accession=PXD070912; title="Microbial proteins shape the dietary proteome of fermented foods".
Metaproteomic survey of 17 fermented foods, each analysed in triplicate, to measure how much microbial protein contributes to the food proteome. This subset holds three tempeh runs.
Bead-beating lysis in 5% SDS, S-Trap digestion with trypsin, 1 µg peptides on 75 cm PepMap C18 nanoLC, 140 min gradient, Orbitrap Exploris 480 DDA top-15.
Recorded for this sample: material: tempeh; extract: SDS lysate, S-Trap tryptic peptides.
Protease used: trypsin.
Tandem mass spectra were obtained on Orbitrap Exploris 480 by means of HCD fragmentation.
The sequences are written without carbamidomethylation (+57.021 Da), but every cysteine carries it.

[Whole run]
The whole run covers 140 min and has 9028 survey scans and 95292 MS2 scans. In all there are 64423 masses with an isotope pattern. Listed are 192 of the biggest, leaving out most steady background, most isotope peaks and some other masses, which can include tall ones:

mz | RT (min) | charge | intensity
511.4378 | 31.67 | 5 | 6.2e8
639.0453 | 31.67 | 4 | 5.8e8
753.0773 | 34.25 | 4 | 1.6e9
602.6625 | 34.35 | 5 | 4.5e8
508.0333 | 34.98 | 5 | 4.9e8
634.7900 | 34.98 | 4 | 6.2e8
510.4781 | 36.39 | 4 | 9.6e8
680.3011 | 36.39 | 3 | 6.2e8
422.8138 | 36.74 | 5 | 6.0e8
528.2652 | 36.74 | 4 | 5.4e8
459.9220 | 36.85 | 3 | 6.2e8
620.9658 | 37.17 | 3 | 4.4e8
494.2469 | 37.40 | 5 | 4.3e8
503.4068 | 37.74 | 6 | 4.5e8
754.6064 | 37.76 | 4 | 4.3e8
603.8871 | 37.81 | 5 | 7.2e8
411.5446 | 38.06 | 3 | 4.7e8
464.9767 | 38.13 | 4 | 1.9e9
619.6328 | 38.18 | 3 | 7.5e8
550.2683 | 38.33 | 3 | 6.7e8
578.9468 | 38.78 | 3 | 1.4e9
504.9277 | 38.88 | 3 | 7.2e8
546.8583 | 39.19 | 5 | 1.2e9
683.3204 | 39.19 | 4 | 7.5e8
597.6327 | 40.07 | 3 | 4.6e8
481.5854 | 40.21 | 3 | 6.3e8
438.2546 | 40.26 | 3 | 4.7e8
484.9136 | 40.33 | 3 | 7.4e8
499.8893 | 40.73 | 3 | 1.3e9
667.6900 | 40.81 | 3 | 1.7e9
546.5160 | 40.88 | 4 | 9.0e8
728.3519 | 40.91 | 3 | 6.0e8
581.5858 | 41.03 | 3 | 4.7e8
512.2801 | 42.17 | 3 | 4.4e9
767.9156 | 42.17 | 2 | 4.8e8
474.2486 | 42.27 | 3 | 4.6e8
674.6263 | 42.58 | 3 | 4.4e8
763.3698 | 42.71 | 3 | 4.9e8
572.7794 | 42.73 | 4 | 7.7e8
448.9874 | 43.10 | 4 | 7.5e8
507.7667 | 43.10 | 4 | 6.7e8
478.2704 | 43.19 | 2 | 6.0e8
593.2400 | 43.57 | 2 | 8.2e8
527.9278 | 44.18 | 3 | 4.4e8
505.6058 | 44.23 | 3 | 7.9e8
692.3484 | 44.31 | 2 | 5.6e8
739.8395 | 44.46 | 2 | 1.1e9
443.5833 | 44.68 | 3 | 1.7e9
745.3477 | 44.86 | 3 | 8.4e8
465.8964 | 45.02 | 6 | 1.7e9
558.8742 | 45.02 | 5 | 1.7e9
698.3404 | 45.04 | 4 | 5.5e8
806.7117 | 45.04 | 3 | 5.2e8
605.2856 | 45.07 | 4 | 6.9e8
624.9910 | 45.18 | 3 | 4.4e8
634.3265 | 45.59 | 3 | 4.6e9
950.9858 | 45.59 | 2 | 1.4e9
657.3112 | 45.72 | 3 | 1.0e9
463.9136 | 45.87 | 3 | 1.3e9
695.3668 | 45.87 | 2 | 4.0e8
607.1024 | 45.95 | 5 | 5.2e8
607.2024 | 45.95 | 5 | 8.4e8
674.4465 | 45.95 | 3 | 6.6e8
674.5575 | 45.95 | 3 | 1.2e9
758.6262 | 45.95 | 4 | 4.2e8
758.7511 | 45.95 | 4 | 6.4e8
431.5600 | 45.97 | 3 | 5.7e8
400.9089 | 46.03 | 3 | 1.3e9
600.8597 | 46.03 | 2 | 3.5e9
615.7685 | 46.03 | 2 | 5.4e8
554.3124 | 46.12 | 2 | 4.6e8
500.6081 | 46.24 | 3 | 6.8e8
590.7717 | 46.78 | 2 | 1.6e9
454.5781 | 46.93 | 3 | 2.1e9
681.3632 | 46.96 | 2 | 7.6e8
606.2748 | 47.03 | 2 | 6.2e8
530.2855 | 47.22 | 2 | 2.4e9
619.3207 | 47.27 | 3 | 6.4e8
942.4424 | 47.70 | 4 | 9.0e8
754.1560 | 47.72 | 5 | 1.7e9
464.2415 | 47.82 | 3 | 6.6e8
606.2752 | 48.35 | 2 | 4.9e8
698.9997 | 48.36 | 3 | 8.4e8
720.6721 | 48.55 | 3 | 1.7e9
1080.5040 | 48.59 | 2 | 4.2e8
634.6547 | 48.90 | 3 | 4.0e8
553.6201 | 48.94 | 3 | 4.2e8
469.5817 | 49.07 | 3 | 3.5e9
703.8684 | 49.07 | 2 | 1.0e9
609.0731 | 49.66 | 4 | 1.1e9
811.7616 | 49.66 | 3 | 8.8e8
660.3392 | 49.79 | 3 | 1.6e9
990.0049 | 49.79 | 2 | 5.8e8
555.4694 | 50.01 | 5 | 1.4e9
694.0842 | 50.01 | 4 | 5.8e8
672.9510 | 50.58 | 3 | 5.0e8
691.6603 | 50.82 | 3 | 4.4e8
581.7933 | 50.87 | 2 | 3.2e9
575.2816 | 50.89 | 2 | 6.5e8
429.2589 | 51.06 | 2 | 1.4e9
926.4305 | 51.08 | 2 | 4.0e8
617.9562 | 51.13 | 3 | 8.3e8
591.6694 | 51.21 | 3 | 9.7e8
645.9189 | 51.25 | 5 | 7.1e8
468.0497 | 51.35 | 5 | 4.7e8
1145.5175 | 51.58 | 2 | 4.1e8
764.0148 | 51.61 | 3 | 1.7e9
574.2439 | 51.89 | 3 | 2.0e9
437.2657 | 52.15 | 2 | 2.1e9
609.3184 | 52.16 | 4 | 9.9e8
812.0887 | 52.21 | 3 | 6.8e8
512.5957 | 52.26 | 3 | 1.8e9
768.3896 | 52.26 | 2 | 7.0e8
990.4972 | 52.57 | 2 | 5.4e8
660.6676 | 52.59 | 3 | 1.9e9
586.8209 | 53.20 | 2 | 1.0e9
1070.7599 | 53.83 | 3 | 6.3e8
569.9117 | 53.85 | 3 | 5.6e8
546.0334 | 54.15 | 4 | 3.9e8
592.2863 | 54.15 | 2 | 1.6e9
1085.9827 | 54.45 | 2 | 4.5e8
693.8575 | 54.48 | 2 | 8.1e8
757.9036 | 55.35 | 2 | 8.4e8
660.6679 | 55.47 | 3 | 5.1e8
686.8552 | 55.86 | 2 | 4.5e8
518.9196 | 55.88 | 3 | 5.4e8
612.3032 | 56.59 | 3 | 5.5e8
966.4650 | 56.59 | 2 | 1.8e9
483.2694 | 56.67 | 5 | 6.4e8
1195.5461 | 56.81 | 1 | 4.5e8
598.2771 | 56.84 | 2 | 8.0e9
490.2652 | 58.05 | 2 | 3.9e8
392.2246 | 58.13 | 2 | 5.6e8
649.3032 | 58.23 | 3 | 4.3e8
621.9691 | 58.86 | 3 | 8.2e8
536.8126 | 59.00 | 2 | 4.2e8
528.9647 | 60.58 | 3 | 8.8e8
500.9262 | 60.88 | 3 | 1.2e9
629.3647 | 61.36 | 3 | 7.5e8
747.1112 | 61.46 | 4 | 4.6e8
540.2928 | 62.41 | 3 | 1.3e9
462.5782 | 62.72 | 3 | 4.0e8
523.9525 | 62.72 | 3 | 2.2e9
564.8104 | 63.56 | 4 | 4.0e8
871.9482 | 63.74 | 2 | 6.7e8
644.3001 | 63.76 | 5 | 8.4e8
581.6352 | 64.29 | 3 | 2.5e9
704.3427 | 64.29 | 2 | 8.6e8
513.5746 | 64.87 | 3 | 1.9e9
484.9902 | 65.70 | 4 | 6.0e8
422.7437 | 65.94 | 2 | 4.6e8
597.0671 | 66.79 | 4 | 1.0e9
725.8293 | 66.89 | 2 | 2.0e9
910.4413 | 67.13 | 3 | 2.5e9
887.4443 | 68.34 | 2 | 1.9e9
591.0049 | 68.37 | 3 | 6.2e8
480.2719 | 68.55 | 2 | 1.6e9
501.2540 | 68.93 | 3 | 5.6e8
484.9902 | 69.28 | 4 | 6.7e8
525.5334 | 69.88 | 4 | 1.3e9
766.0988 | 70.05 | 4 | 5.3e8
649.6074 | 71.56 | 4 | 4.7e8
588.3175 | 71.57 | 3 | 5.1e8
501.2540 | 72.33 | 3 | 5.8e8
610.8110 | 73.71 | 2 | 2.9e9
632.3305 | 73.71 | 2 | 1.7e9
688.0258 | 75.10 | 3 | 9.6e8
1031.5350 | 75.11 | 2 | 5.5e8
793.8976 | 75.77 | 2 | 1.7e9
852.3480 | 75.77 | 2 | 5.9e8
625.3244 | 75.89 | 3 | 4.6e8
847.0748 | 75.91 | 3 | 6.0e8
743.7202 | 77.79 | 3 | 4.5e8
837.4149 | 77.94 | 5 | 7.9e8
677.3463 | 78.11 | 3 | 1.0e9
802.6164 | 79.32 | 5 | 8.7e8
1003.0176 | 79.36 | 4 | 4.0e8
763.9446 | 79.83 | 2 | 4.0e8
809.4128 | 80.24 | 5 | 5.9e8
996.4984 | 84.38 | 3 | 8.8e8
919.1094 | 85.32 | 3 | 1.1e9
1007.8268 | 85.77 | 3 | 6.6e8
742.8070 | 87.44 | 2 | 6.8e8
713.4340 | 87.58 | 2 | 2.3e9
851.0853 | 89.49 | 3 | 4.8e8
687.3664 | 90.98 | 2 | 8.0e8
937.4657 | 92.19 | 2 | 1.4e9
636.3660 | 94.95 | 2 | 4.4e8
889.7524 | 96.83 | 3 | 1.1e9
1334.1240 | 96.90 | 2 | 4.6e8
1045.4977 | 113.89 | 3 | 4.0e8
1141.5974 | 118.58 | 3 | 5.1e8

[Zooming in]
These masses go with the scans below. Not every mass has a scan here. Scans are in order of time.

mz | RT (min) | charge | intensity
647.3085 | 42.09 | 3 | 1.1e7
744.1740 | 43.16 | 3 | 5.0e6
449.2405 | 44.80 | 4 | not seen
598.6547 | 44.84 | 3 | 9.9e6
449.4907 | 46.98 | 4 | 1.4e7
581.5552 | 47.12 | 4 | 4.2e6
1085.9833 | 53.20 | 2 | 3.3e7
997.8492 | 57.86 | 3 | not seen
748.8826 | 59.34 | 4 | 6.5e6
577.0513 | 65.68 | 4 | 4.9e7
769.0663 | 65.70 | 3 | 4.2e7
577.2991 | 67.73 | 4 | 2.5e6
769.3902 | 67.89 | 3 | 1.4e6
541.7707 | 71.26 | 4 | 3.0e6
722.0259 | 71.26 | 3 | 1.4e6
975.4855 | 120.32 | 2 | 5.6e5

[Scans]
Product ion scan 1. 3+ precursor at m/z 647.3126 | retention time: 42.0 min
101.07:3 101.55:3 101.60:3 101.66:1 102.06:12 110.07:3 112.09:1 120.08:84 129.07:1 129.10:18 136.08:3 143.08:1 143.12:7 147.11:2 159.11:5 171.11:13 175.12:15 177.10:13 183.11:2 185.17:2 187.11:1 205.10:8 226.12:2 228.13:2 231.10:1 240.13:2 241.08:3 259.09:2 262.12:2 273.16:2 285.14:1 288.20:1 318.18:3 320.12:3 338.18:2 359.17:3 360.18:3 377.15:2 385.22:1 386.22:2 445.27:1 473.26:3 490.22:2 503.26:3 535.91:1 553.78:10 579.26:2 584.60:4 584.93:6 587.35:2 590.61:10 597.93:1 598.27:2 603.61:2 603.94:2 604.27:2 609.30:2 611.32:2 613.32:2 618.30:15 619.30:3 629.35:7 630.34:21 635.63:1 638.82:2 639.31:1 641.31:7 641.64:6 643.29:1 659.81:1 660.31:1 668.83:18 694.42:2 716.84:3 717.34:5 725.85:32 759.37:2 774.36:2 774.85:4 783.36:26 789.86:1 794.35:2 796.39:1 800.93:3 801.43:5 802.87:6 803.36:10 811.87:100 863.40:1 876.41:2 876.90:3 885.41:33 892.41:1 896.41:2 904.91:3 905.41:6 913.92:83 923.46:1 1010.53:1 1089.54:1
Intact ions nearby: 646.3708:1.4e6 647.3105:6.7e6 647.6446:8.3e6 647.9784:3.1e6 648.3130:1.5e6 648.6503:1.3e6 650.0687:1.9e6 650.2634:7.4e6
Peptide: LGFGDNTETTQTSRQER - almost certain
Fragment matches:
101.07	Q immonium
102.06	E immonium
112.09	R-NH3 immonium
120.08	F immonium
143.12	a2+
171.11	b2+
175.12	y1+
177.10	int. GF-CO
205.10	int. GF
231.10	int. TE
262.12	int. GFG
318.18	b3+
320.12	int. FGD
338.18	y5++
377.15	int. GFGD
503.26	y8++
553.78	y9++
590.61	y15+++
604.27	b6+
618.30	y10++
641.64	precursor-NH3+++
660.31	y11-NH3++
668.83	y11++
716.84	y12-H2O++
717.34	y12-NH3++
725.85	y12++
759.37	y6-NH3+
774.36	y13-H2O++
774.85	y13-NH3++
783.36	y13++
802.87	y14-H2O++
803.36	y14-NH3++
811.87	y14++
876.41	y15-H2O++
876.90	y15-NH3++
885.41	y15++
904.91	y16-H2O++
905.41	y16-NH3++
913.92	y16++

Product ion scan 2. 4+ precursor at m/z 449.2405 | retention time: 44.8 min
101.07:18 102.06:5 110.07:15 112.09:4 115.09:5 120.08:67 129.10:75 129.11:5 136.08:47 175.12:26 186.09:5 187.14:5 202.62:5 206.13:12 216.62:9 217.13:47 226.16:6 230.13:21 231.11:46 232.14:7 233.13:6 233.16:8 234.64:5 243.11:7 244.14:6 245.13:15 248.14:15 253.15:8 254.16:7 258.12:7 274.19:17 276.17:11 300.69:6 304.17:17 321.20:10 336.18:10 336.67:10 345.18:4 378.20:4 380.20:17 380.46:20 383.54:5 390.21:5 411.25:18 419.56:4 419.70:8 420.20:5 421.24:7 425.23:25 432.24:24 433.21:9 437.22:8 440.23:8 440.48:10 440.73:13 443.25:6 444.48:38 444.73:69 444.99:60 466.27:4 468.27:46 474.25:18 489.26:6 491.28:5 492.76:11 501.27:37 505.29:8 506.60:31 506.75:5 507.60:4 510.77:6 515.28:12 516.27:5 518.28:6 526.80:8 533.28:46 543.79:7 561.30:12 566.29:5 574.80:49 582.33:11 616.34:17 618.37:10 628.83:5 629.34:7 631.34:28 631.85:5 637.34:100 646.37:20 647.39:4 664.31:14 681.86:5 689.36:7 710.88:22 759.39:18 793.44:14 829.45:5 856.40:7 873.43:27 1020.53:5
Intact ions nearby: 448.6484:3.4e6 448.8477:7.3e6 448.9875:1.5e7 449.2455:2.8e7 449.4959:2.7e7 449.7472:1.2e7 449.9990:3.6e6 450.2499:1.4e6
Peptide: RFQTLFKNQYGHVR - highly likely
Fragment matches:
101.07	Q immonium
110.07	H immonium
112.09	R-NH3 immonium
120.08	F immonium
129.11	a1+
136.08	Y immonium
175.12	y1+
206.13	y3++
216.62	b3++
234.64	y4++
243.11	int. NQ
274.19	y2+
276.17	int. FK
304.17	b2+
380.20	y6++
383.54	y9+++
390.21	int. FKN
411.25	y3+
432.24	b3+
437.22	y7++
444.99	precursor-NH3++++
468.27	y4+
492.76	y8-NH3++
501.27	y8++
505.29	a4+
507.60	b12+++
515.28	b4-H2O+
518.28	b8++
533.28	b4+
566.29	y9-NH3++
574.80	y9++
582.33	b9++
618.37	a5+
629.34	b5-NH3+
631.34	y5+
646.37	b5+
681.86	y11++
759.39	y6+
793.44	b6+
856.40	y7-NH3+
873.43	y7+

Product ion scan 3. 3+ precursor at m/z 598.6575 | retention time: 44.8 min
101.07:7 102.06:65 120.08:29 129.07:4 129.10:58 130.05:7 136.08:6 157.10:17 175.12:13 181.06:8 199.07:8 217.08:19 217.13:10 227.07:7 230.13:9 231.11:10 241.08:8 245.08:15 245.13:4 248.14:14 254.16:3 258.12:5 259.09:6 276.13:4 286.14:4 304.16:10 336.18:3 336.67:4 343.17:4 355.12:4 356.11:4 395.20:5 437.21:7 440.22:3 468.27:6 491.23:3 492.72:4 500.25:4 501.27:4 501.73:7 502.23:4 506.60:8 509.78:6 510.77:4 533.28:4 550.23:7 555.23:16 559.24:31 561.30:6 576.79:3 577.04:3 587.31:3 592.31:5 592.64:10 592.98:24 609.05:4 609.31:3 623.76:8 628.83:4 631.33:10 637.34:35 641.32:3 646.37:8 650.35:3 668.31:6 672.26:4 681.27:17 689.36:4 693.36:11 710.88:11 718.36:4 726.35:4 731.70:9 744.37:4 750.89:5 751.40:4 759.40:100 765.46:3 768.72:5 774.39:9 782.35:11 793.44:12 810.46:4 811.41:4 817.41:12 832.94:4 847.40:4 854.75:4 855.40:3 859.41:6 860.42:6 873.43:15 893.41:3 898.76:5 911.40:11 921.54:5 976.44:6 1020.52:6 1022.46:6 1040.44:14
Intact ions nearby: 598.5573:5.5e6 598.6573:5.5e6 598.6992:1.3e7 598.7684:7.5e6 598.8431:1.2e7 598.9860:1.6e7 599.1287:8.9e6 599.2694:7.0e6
Same neutral mass as scan 2, in a different charge state and at about the same time. Shared peaks include that scan's b5+, b6+, y1+, y4+, y5+, y6+, y7+ and y8++.
Peptide: RFQTLFKNQYGHVR - almost certain
Fragment matches:
101.07	Q immonium
120.08	F immonium
136.08	Y immonium
175.12	y1+
468.27	y4+
501.27	y8++
509.78	b8-NH3++
533.28	b4+
592.64	precursor-H2O+++
592.98	precursor-NH3+++
631.33	y5+
646.37	b5+
759.40	y6+
793.44	b6+
873.43	y7+
921.54	b7+

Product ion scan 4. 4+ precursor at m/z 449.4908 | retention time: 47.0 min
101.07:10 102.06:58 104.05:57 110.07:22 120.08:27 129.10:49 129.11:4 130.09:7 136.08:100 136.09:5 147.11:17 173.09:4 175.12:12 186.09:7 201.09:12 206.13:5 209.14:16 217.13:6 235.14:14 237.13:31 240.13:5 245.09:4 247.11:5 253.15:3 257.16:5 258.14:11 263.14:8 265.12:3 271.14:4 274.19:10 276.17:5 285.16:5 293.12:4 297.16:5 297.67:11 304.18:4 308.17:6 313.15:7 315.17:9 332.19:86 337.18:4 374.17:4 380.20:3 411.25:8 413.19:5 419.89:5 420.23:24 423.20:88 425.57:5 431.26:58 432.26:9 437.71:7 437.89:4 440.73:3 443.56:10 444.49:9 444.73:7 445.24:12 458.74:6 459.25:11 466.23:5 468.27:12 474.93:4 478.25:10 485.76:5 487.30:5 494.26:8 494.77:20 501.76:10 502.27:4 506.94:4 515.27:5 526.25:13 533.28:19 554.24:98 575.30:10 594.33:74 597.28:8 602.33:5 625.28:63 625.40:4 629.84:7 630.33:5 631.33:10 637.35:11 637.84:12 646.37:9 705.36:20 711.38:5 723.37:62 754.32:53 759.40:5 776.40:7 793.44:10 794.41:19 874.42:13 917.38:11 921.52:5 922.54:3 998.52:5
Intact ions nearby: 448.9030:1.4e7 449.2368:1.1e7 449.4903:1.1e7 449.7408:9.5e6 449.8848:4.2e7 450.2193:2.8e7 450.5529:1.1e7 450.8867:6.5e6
Relative to scan 3, the neutral mass is about 0.98 Da heavier. Recurring here: that scan's b4+, b5+, b6+, y1+, y4+, y5+ and y6+. Shifted by that mass, divided by the ion's charge: that scan's y7+ to 874.42, y8++ to 501.76.
Peptide: RFQTLFKN(deam)QYGHVR - almost certain
Fragment matches:
101.07	Q immonium
110.07	H immonium
120.08	F immonium
129.11	a1+
136.08	Y immonium
175.12	y1+
206.13	y3++
257.16	y2-NH3+
258.14	b4-H2O++
274.19	y2+
304.18	b2+
380.20	y6++
411.25	y3+
437.71	y7++
445.24	precursor-NH3++++
468.27	y4+
501.76	y8++
515.27	b4-H2O+
533.28	b4+
575.30	y9++
631.33	y5+
646.37	b5+
759.40	y6+
776.40	b6-NH3+
793.44	b6+
874.42	y7+

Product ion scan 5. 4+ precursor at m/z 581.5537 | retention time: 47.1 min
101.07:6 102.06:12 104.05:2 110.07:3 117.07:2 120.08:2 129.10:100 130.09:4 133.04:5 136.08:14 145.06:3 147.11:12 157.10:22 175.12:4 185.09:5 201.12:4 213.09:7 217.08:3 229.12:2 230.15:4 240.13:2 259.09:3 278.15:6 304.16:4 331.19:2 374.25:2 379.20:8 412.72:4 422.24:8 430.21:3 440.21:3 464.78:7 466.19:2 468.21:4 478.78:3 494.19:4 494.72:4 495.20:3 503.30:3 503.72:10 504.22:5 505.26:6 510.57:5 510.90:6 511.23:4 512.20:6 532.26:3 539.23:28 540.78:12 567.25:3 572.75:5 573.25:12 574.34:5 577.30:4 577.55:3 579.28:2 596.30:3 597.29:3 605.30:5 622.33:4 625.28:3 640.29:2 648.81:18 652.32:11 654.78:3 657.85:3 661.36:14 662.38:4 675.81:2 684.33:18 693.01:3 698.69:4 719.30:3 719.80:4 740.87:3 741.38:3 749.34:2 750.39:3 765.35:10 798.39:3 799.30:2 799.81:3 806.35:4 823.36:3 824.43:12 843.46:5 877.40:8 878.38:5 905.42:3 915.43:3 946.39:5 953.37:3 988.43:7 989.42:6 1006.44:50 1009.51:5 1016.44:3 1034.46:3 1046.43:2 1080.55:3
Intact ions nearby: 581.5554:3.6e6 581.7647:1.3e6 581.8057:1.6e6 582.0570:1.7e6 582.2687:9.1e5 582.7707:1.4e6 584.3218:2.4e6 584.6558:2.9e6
Peptide: TKEKLQDIASEAGQYSAEKAR - almost certain
Fragment matches:
101.07	Q immonium
102.06	E immonium
136.08	Y immonium
175.12	y1+
230.15	b2+
331.19	y6++
374.25	y3+
412.72	y7++
422.24	b7++
478.78	b8++
503.30	y4+
505.26	y9++
532.26	y10-NH3++
540.78	y10++
574.34	y5+
577.30	precursor-NH3++++
577.55	precursor-NH3++++ isotope
596.30	y11-H2O++
605.30	y11++
622.33	b11++
648.81	y12++
657.85	b12++
661.36	y6+
684.33	y13++
698.69	y19+++
740.87	y14++
741.38	y20+++
750.39	b14++
798.39	y15++
824.43	y7+
843.46	b7+
1009.51	y9+
1080.55	y10+

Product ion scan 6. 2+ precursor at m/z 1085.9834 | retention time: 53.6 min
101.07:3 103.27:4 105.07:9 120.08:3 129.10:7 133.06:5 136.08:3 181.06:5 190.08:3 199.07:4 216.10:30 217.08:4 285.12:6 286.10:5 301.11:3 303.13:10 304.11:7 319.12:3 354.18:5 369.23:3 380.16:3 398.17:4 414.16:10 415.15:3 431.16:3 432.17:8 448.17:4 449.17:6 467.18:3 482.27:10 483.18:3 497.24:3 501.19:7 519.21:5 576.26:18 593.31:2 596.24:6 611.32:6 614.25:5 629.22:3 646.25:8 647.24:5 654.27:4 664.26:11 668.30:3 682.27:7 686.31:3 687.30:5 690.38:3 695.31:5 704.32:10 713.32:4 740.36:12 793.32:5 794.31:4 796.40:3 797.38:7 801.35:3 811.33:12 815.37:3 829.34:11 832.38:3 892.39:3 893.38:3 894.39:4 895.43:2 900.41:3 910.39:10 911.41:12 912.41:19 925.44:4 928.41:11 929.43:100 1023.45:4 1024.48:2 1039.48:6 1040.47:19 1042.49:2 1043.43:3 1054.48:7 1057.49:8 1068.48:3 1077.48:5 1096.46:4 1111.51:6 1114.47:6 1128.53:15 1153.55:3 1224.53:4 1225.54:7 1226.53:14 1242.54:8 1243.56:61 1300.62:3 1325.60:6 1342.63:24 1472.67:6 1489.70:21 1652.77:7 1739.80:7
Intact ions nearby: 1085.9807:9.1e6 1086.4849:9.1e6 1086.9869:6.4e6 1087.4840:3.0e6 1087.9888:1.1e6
Peptide: unidentified

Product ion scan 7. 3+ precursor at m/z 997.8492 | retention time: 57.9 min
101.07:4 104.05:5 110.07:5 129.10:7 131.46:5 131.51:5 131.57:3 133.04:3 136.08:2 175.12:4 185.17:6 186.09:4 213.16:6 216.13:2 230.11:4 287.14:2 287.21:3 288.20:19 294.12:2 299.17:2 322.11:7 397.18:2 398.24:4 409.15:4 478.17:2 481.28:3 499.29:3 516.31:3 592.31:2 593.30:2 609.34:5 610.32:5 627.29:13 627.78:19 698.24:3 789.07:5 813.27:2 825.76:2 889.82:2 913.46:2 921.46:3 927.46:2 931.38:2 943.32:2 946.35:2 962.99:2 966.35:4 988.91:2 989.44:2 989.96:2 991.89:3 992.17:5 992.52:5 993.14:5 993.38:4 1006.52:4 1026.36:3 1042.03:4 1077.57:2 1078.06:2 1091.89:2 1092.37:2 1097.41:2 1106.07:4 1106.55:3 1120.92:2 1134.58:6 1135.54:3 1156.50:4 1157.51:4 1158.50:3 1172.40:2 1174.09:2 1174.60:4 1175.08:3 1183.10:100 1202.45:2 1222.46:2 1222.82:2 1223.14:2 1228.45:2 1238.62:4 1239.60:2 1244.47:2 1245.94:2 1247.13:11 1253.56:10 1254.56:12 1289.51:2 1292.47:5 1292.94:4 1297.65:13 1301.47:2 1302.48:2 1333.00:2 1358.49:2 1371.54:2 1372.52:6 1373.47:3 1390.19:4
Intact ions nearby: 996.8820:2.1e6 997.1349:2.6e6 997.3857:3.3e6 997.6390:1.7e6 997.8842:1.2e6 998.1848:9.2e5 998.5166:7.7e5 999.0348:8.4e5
Peptide: VLGQTQPGGAASVMQSAATRNEQAGLVGHR - highly likely
Fragment matches:
101.07	Q immonium
104.05	M immonium
110.07	H immonium
175.12	y1+
185.17	a2+
186.09	int. GQ
213.16	b2+
230.11	int. QT
287.14	int. GQT
299.17	int. LGQ
398.24	b4+
481.28	b5-H2O+
499.29	b5+
609.34	b6-H2O+
610.32	b6-NH3+
913.46	y17++
962.99	y18++
992.17	precursor-NH3+++
1006.52	y19++
1042.03	y20++
1106.07	y22++
1134.58	y23++
1174.09	y24-H2O++
1174.60	y24-NH3++
1183.10	y24++
1238.62	y25-NH3++
1247.13	y25++
1297.65	b14+
1390.19	y28++

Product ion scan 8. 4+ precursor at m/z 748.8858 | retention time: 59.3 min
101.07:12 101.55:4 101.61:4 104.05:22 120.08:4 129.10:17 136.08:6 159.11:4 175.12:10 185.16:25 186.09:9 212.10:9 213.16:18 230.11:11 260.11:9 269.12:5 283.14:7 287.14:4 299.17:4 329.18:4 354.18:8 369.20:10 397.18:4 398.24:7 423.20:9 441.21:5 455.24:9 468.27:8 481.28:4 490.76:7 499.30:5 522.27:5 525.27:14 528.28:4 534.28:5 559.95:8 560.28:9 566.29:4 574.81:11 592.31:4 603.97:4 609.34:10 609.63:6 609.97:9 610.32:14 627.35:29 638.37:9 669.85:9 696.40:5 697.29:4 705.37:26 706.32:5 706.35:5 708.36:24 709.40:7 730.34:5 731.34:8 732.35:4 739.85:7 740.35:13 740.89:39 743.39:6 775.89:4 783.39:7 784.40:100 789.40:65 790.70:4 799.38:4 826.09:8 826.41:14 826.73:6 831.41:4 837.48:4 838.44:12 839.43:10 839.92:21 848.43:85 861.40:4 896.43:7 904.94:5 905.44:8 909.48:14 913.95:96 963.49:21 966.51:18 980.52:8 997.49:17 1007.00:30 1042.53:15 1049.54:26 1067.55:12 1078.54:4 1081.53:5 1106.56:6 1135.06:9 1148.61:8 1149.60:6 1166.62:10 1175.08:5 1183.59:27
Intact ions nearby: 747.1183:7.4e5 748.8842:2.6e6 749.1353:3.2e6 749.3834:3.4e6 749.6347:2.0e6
Compared with scan 7, the neutral mass is about 0.99 Da heavier. Shared peaks include scan 7's b2+, b4+ and y1+. Moved by the same mass, divided by the ion's charge: that scan's y17++ to 913.95, y18++ to 963.49, y19++ to 1007.00, y20++ to 1042.53, y22++ to 1106.56.
Peptide: VLGQTQPGGAASVMQSAATRN(deam)EQAGLVGHR - highly likely
Fragment matches:
101.07	Q immonium
104.05	M immonium
175.12	y1+
185.16	a2+
186.09	int. GQ
212.10	int. PGG
213.16	b2+
230.11	int. QT
260.11	int. MQ
269.12	int. GQT-H2O
283.14	int. QPG
287.14	int. GQT
299.17	int. LGQ
329.18	int. AASV
354.18	int. PGGAA
369.20	y3+
398.24	b4+
468.27	y4+
481.28	b5-H2O+
609.34	b6-H2O+
609.63	y17+++
609.97	y17+++ isotope
610.32	b6-NH3+
627.35	b6+
638.37	y6+
669.85	y12++
705.37	y13++
740.89	y14++
775.89	y15-NH3++
784.40	y15++
789.40	y24+++
837.48	y8+
838.44	b9+
839.43	y16-H2O++
839.92	y16-NH3++
848.43	y16++
904.94	y17-H2O++
905.44	y17-NH3++
909.48	b10+
913.95	y17++
963.49	y18++
966.51	y9+
980.52	b11+
1007.00	y19++
1042.53	y20++
1049.54	b12-H2O+
1067.55	b12+
1106.56	y22++
1135.06	y23++
1148.61	b13-H2O+
1149.60	b13-NH3+
1166.62	b13+
1175.08	y24-NH3++
1183.59	y24++

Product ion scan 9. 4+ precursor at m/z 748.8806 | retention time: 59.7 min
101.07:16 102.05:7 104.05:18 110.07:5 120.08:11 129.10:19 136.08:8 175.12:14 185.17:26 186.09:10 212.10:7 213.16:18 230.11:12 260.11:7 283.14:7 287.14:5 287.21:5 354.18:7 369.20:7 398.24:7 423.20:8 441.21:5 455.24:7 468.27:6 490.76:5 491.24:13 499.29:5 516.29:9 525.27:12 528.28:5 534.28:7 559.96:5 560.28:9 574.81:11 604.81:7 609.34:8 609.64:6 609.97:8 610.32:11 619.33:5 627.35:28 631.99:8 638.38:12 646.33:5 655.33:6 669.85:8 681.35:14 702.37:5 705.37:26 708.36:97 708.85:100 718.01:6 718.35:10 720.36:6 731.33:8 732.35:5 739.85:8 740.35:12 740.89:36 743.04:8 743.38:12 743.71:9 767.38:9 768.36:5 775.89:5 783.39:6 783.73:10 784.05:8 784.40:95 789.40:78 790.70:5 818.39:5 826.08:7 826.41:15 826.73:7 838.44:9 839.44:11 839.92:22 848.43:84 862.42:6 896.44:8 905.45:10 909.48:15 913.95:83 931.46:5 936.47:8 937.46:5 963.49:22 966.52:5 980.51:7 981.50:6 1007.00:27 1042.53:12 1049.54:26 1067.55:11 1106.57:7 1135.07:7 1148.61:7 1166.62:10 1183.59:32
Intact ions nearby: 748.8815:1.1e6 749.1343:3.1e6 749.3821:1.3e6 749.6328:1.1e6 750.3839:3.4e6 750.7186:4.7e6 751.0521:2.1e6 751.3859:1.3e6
The same precursor as scan 8 and at about the same time. The peaks in common include scan 8's y17+++, y18++, y19++, y20++, y22++, y23++, y24++ and y24+++.
Peptide: VLGQTQPGGAASVMQSAATRN(deam)EQAGLVGHR - highly likely / VLGQTQPGGAASVMQSAATRNEQ(deam)AGLVGHR - less likely
The peaks do not settle the modification site.
Fragment matches (best match):
101.07	Q immonium
102.05	E immonium
104.05	M immonium
110.07	H immonium
175.12	y1+
185.17	a2+
186.09	int. GQ
212.10	int. PGG
213.16	b2+
230.11	int. QT
260.11	int. MQ
283.14	int. QPG
287.14	int. GQT
354.18	int. PGGAA
369.20	y3+
398.24	b4+
441.21	int. PGGAAS
468.27	y4+
499.29	b5+
609.34	b6-H2O+
609.64	y17+++
610.32	b6-NH3+
619.33	y11++
627.35	b6+
638.38	y6+
669.85	y12++
705.37	y13++
740.89	y14++
775.89	y15-NH3++
784.40	y15++
789.40	y24+++
838.44	b9+
839.44	y16-H2O++
839.92	y16-NH3++
848.43	y16++
905.45	y17-NH3++
909.48	b10+
913.95	y17++
963.49	y18++
966.52	y9+
980.51	b11+
1007.00	y19++
1042.53	y20++
1049.54	b12-H2O+
1067.55	b12+
1106.57	y22++
1135.07	y23++
1148.61	b13-H2O+
1166.62	b13+
1183.59	y24++

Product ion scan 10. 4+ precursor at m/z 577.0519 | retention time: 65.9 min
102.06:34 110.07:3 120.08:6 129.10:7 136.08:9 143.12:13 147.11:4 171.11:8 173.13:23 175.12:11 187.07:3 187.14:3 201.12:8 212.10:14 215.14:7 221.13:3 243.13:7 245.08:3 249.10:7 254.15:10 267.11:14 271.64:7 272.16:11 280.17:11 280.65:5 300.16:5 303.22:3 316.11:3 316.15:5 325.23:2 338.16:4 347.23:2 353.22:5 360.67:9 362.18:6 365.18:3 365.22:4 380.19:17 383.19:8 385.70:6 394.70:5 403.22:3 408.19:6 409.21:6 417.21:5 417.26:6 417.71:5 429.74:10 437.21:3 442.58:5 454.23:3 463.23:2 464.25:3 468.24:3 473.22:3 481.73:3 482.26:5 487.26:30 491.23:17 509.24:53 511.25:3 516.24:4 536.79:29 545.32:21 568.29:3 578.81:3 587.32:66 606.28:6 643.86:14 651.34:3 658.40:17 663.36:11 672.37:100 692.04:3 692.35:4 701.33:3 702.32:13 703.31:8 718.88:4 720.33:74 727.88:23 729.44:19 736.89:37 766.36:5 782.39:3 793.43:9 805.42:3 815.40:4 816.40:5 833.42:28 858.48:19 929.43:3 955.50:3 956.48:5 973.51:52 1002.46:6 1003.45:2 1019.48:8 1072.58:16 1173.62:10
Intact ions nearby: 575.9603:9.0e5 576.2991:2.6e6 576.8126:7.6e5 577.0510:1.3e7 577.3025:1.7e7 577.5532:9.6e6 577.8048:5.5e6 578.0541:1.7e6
Peptide: EHLEPNLEGLTVDEAIQNKR - almost certain
Fragment matches:
102.06	a1+
110.07	H immonium
143.12	int. GL-CO
171.11	int. GL
173.13	int. TV-CO
175.12	y1+
187.07	int. EG
187.14	int. LT-CO
201.12	int. TV
212.10	int. PN
215.14	int. LT
243.13	int. LE
245.08	int. DE
249.10	b2-H2O+
254.15	int. GLT-H2O
267.11	b2+
272.16	int. GLT
300.16	int. LEG
303.22	y2+
316.11	int. DEA
316.15	int. TVD
360.67	b6++
362.18	b3-H2O+
365.22	y6++
380.19	b3+
417.21	b7++
417.26	y3+
429.74	y7++
454.23	int. LEPN
473.22	b8-NH3++
481.73	b8++
487.26	y8++
491.23	b4-H2O+
509.24	b4+
511.25	int. PNLEG
536.79	y9++
545.32	y4+
578.81	y10-NH3++
587.32	y10++
606.28	b5+
643.86	y11++
658.40	y5+
663.36	y12-H2O++
672.37	y12++
702.32	b6-H2O+
720.33	b6+
727.88	y13-H2O++
729.44	y6+
736.89	y13++
793.43	y14++
805.42	a7+
815.40	b7-H2O+
833.42	b7+
858.48	y7+
955.50	y8-H2O+
956.48	y8-NH3+
973.51	y8+
1002.46	b9-NH3+
1019.48	b9+
1072.58	y9+
1173.62	y10+

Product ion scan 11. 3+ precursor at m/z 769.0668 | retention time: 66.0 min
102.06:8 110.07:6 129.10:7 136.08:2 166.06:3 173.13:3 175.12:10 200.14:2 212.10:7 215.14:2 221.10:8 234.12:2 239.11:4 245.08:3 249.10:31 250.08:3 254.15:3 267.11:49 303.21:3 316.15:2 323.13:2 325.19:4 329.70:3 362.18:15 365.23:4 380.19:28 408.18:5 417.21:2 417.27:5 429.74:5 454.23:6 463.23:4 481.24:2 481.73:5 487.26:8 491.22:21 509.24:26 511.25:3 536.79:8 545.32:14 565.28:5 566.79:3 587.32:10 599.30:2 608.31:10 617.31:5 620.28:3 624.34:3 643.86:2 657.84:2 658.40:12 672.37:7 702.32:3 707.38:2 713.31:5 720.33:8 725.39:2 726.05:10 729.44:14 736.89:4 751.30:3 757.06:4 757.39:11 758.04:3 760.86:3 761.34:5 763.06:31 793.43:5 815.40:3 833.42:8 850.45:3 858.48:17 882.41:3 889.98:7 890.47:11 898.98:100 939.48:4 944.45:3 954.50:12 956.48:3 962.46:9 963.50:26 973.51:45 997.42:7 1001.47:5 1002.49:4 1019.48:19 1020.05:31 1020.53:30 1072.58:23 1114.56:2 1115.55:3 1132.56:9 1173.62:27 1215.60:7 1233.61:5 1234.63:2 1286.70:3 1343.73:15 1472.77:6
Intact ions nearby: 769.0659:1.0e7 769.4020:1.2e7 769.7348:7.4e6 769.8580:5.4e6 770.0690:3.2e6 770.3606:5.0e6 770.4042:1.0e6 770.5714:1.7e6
Same neutral mass as scan 10, at another charge and at about the same time. The peaks in common include scan 10's y9+, y9++, y10+, y10++, y11++, y12++, y13++ and y14++.
Peptide: EHLEPNLEGLTVDEAIQNKR - almost certain
Fragment matches:
102.06	a1+
110.07	H immonium
175.12	y1+
212.10	int. PN
215.14	int. LT
239.11	a2+
245.08	int. DE
249.10	b2-H2O+
267.11	b2+
303.21	y2+
316.15	int. TVD
325.19	int. PNL
329.70	y5++
362.18	b3-H2O+
365.23	y6++
380.19	b3+
417.21	b7++
429.74	y7++
454.23	int. LEPN
481.24	a4+
481.73	b8++
487.26	y8++
491.22	b4-H2O+
509.24	b4+
511.25	int. PNLEG
536.79	y9++
545.32	y4+
566.79	b10++
587.32	y10++
608.31	b11-H2O++
617.31	b11++
624.34	int. PNLEGL
643.86	y11++
657.84	b12-H2O++
658.40	y5+
672.37	y12++
702.32	b6-H2O+
720.33	b6+
726.05	y19+++
729.44	y6+
736.89	y13++
763.06	precursor-H2O+++
793.43	y14++
815.40	b7-H2O+
833.42	b7+
850.45	y15++
858.48	y7+
889.98	y16-H2O++
890.47	y16-NH3++
898.98	y16++
944.45	b8-H2O+
954.50	y17-H2O++
956.48	y8-NH3+
962.46	b8+
963.50	y17++
973.51	y8+
1001.47	b9-H2O+
1019.48	b9+
1020.05	y18++
1072.58	y9+
1114.56	b10-H2O+
1115.55	b10-H2O+ isotope
1132.56	b10+
1173.62	y10+
1215.60	b11-H2O+
1233.61	b11+
1286.70	y11+
1343.73	y12+
1472.77	y13+

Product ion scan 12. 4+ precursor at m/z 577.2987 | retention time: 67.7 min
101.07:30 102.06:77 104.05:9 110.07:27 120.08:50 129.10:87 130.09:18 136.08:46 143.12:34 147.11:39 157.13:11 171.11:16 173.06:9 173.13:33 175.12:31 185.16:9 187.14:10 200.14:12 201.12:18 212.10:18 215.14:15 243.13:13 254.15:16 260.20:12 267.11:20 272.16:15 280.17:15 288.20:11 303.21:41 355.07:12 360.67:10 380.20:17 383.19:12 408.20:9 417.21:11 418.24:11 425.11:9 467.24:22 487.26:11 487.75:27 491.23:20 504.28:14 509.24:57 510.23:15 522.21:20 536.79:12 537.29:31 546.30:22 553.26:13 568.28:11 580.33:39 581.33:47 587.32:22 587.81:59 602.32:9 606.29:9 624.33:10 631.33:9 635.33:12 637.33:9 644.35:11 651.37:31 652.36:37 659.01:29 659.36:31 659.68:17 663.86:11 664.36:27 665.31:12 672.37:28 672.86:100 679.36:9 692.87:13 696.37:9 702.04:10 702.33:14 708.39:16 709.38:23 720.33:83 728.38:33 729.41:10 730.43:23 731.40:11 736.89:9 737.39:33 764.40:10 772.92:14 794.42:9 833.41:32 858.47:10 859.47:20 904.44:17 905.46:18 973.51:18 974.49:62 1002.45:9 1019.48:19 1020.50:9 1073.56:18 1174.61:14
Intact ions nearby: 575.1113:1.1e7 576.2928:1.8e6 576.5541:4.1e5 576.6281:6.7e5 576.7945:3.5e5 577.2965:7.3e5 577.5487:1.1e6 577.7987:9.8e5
Compared with scan 11, this peptide measures about 0.99 Da heavier. The peaks in common include that scan's b3+, b4+, b6+, b7+, b7++, b9+, y1+ and y2+. Shifted by that mass, divided by the ion's charge: scan 11's y4+ to 546.30, y6+ to 730.43, y7+ to 859.47, y8+ to 974.49, y8++ to 487.75.
Peptide: EHLEPNLEGLTVDEAIQN(deam)KR - almost certain
Fragment matches:
101.07	Q immonium
102.06	a1+
110.07	H immonium
143.12	int. GL-CO
171.11	int. GL
173.13	int. TV-CO
175.12	y1+
187.14	int. LT-CO
201.12	int. TV
212.10	int. PN
215.14	int. LT
243.13	int. LE
254.15	int. GLT-H2O
267.11	b2+
272.16	int. GLT
303.21	y2+
360.67	b6++
380.20	b3+
417.21	b7++
418.24	y3+
487.75	y8++
491.23	b4-H2O+
509.24	b4+
537.29	y9++
546.30	y4+
587.81	y10++
606.29	b5+
644.35	y11++
663.86	y12-H2O++
672.86	y12++
702.33	b6-H2O+
720.33	b6+
728.38	y13-H2O++
730.43	y6+
737.39	y13++
833.41	b7+
859.47	y7+
974.49	y8+
1002.45	b9-NH3+
1019.48	b9+
1073.56	y9+
1174.61	y10+

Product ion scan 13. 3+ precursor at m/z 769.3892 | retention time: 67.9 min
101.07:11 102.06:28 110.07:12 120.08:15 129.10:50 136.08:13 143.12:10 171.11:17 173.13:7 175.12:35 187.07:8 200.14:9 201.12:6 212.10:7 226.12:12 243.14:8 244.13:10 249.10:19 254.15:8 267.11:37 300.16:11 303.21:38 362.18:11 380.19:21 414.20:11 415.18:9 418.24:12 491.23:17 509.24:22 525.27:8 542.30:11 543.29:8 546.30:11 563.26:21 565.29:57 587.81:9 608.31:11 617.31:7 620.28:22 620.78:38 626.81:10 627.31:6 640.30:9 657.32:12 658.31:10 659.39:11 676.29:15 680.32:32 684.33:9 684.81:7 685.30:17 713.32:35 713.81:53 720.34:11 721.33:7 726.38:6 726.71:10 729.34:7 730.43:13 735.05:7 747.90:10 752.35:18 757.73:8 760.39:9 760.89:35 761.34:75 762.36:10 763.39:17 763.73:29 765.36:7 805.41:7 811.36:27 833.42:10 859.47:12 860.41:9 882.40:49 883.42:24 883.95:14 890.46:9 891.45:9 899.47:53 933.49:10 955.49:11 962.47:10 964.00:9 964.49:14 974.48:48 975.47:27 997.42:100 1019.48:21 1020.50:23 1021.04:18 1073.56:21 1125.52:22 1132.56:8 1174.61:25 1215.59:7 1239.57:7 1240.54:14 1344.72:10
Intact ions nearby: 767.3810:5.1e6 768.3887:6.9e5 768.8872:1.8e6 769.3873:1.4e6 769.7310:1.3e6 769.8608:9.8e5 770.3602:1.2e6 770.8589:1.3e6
The same neutral mass as scan 12, at another charge and at about the same time. Recurring here: that scan's y3+, y4+, y6+, y7+, y8+, y9+, y10+ and y10++.
Peptide: EHLEPNLEGLTVDEAIQN(deam)KR - almost certain
Fragment matches:
101.07	Q immonium
102.06	a1+
110.07	H immonium
175.12	y1+
249.10	b2-H2O+
267.11	b2+
300.16	int. LEG
303.21	y2+
362.18	b3-H2O+
380.19	b3+
414.20	int. NLEG
415.18	int. VDEA
418.24	y3+
491.23	b4-H2O+
509.24	b4+
546.30	y4+
587.81	y10++
608.31	b11-H2O++
617.31	b11++
659.39	y5+
720.34	b6+
726.38	y19+++
726.71	y19+++ isotope
730.43	y6+
763.39	precursor-H2O+++
763.73	precursor-NH3+++
833.42	b7+
859.47	y7+
890.46	y16-H2O++
899.47	y16++
955.49	y17-NH3++
962.47	b8+
964.00	y17++
964.49	y17++ isotope
974.48	y8+
1019.48	b9+
1073.56	y9+
1132.56	b10+
1174.61	y10+
1215.59	b11-H2O+
1344.72	y12+

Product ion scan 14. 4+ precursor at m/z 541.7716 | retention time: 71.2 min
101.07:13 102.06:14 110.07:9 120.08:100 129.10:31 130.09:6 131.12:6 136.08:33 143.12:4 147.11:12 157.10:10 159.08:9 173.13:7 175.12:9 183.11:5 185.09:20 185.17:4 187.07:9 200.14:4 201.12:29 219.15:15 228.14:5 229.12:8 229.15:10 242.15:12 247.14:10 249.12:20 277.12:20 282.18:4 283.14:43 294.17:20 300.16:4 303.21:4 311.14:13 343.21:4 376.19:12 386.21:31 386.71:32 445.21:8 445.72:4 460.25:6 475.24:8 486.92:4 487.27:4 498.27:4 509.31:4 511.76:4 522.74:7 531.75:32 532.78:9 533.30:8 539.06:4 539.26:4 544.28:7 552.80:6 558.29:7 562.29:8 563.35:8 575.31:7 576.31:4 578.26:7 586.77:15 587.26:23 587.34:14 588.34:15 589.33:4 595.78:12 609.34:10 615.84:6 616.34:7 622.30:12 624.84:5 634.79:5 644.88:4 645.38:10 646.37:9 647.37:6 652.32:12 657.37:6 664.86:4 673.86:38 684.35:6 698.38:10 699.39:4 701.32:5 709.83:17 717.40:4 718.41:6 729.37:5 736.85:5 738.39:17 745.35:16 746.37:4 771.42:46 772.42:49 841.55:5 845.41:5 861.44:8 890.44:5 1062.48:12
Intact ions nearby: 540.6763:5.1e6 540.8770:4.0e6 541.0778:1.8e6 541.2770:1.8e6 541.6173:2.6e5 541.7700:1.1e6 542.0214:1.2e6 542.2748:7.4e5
Peptide: VFEVSLADLQGDEDHSFKK - almost certain
Fragment matches:
101.07	Q immonium
102.06	E immonium
110.07	H immonium
120.08	F immonium
129.10	y1-H2O+
130.09	y1-NH3+
147.11	y1+
219.15	a2+
247.14	b2+
300.16	int. LAD
376.19	b3+
445.72	y7++
509.31	y4+
522.74	y9-H2O++
531.75	y9++
544.28	b5-H2O+
562.29	b5+
586.77	y10-H2O++
587.26	y10-NH3++
595.78	y10++
646.37	y5+
652.32	y11++
657.37	b6-H2O+
701.32	y12-NH3++
709.83	y12++
745.35	y13++
845.41	y15++
861.44	b8+
890.44	y7+
1062.48	y9+

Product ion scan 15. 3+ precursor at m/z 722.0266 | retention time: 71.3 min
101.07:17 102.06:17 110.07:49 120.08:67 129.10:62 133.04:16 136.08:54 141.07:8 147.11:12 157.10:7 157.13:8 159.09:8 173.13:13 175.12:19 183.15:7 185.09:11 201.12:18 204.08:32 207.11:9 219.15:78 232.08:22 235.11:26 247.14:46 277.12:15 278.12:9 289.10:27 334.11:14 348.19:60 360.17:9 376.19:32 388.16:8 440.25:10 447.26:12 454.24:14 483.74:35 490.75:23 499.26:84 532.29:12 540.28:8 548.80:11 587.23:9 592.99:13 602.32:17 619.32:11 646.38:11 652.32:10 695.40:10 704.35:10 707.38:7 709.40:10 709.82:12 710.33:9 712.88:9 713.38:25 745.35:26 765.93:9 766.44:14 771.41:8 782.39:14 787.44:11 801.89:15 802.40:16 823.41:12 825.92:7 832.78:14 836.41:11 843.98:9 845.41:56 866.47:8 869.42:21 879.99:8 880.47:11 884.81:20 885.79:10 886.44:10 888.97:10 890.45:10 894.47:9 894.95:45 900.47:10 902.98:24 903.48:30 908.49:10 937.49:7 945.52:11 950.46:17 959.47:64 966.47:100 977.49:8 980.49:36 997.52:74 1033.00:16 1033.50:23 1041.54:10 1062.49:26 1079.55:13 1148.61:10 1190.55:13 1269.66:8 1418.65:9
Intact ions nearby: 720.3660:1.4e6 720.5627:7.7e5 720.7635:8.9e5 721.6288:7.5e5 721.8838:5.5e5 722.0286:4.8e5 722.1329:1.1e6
The same neutral mass as scan 14, at another charge and at about the same time. Shared peaks include that scan's y1+, y5+, y7+, y9+, y11++, y12++, y13++ and y15++.
Peptide: VFEVSLADLQGDEDHSFKK - almost certain
Fragment matches:
101.07	Q immonium
102.06	E immonium
110.07	H immonium
120.08	F immonium
129.10	y1-H2O+
147.11	y1+
219.15	a2+
247.14	b2+
348.19	a3+
376.19	b3+
646.38	y5+
652.32	y11++
709.82	y12++
745.35	y13++
801.89	y14++
802.40	y14++ isotope
836.41	y15-H2O++
845.41	y15++
886.44	y16-NH3++
890.45	y7+
894.95	y16++
950.46	y17-H2O++
959.47	y17++
1033.00	y18++
1033.50	y18++ isotope
1062.49	y9+
1190.55	y10+
1418.65	y12+

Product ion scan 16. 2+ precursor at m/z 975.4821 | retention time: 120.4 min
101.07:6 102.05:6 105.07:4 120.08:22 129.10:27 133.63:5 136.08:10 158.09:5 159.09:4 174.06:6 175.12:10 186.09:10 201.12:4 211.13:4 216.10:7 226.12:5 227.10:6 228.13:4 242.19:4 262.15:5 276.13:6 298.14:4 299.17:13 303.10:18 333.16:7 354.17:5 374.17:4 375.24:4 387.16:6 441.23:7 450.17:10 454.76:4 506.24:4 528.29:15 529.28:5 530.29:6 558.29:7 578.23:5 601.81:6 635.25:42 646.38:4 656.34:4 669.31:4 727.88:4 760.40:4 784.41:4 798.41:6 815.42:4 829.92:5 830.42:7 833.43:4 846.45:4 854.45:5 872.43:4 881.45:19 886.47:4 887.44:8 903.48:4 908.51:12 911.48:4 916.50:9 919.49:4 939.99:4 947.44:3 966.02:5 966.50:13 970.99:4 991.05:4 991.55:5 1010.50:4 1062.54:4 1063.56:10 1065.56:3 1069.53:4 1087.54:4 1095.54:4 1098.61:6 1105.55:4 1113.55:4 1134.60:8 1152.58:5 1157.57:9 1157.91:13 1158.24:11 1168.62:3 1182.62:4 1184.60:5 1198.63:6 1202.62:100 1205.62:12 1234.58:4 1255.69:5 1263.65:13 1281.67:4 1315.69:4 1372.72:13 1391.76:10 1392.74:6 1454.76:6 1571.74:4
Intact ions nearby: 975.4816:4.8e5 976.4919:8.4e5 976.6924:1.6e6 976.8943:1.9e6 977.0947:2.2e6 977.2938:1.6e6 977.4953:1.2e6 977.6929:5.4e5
Peptide: (ac)-MEFQGLPEGCIASILSR - almost certain
Fragment matches:
101.07	Q immonium
102.05	E immonium
120.08	F immonium
158.09	y1-NH3+
174.06	b1+
175.12	y1+
262.15	y2+
299.17	int. QGL
303.10	b2+
333.16	int. FQG
375.24	y3+
450.17	b3+
578.23	b4+
601.81	y11++
635.25	b5+
646.38	y6+
815.42	y15-H2O++
919.49	y8+
1105.55	y10+
1184.60	y11-H2O+
1202.62	y11+
1315.69	y12+
1372.72	y13+

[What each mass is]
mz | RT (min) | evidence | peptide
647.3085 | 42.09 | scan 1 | LGFGDNTETTQTSRQER
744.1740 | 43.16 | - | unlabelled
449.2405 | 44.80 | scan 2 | RFQTLFKNQYGHVR
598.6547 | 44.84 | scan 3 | RFQTLFKNQYGHVR
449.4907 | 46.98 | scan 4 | RFQTLFKN(deam)QYGHVR
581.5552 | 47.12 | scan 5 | TKEKLQDIASEAGQYSAEKAR
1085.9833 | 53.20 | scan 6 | unlabelled
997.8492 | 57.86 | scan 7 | VLGQTQPGGAASVMQSAATRNEQAGLVGHR
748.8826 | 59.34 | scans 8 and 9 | VLGQTQPGGAASVMQSAATRN(deam)EQAGLVGHR
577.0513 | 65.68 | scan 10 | EHLEPNLEGLTVDEAIQNKR
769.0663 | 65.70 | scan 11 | EHLEPNLEGLTVDEAIQNKR
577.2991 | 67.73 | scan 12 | EHLEPNLEGLTVDEAIQN(deam)KR
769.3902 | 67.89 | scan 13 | EHLEPNLEGLTVDEAIQN(deam)KR
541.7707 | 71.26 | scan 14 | VFEVSLADLQGDEDHSFKK
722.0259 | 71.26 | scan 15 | VFEVSLADLQGDEDHSFKK
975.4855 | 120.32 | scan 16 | (ac)-MEFQGLPEGCIASILSR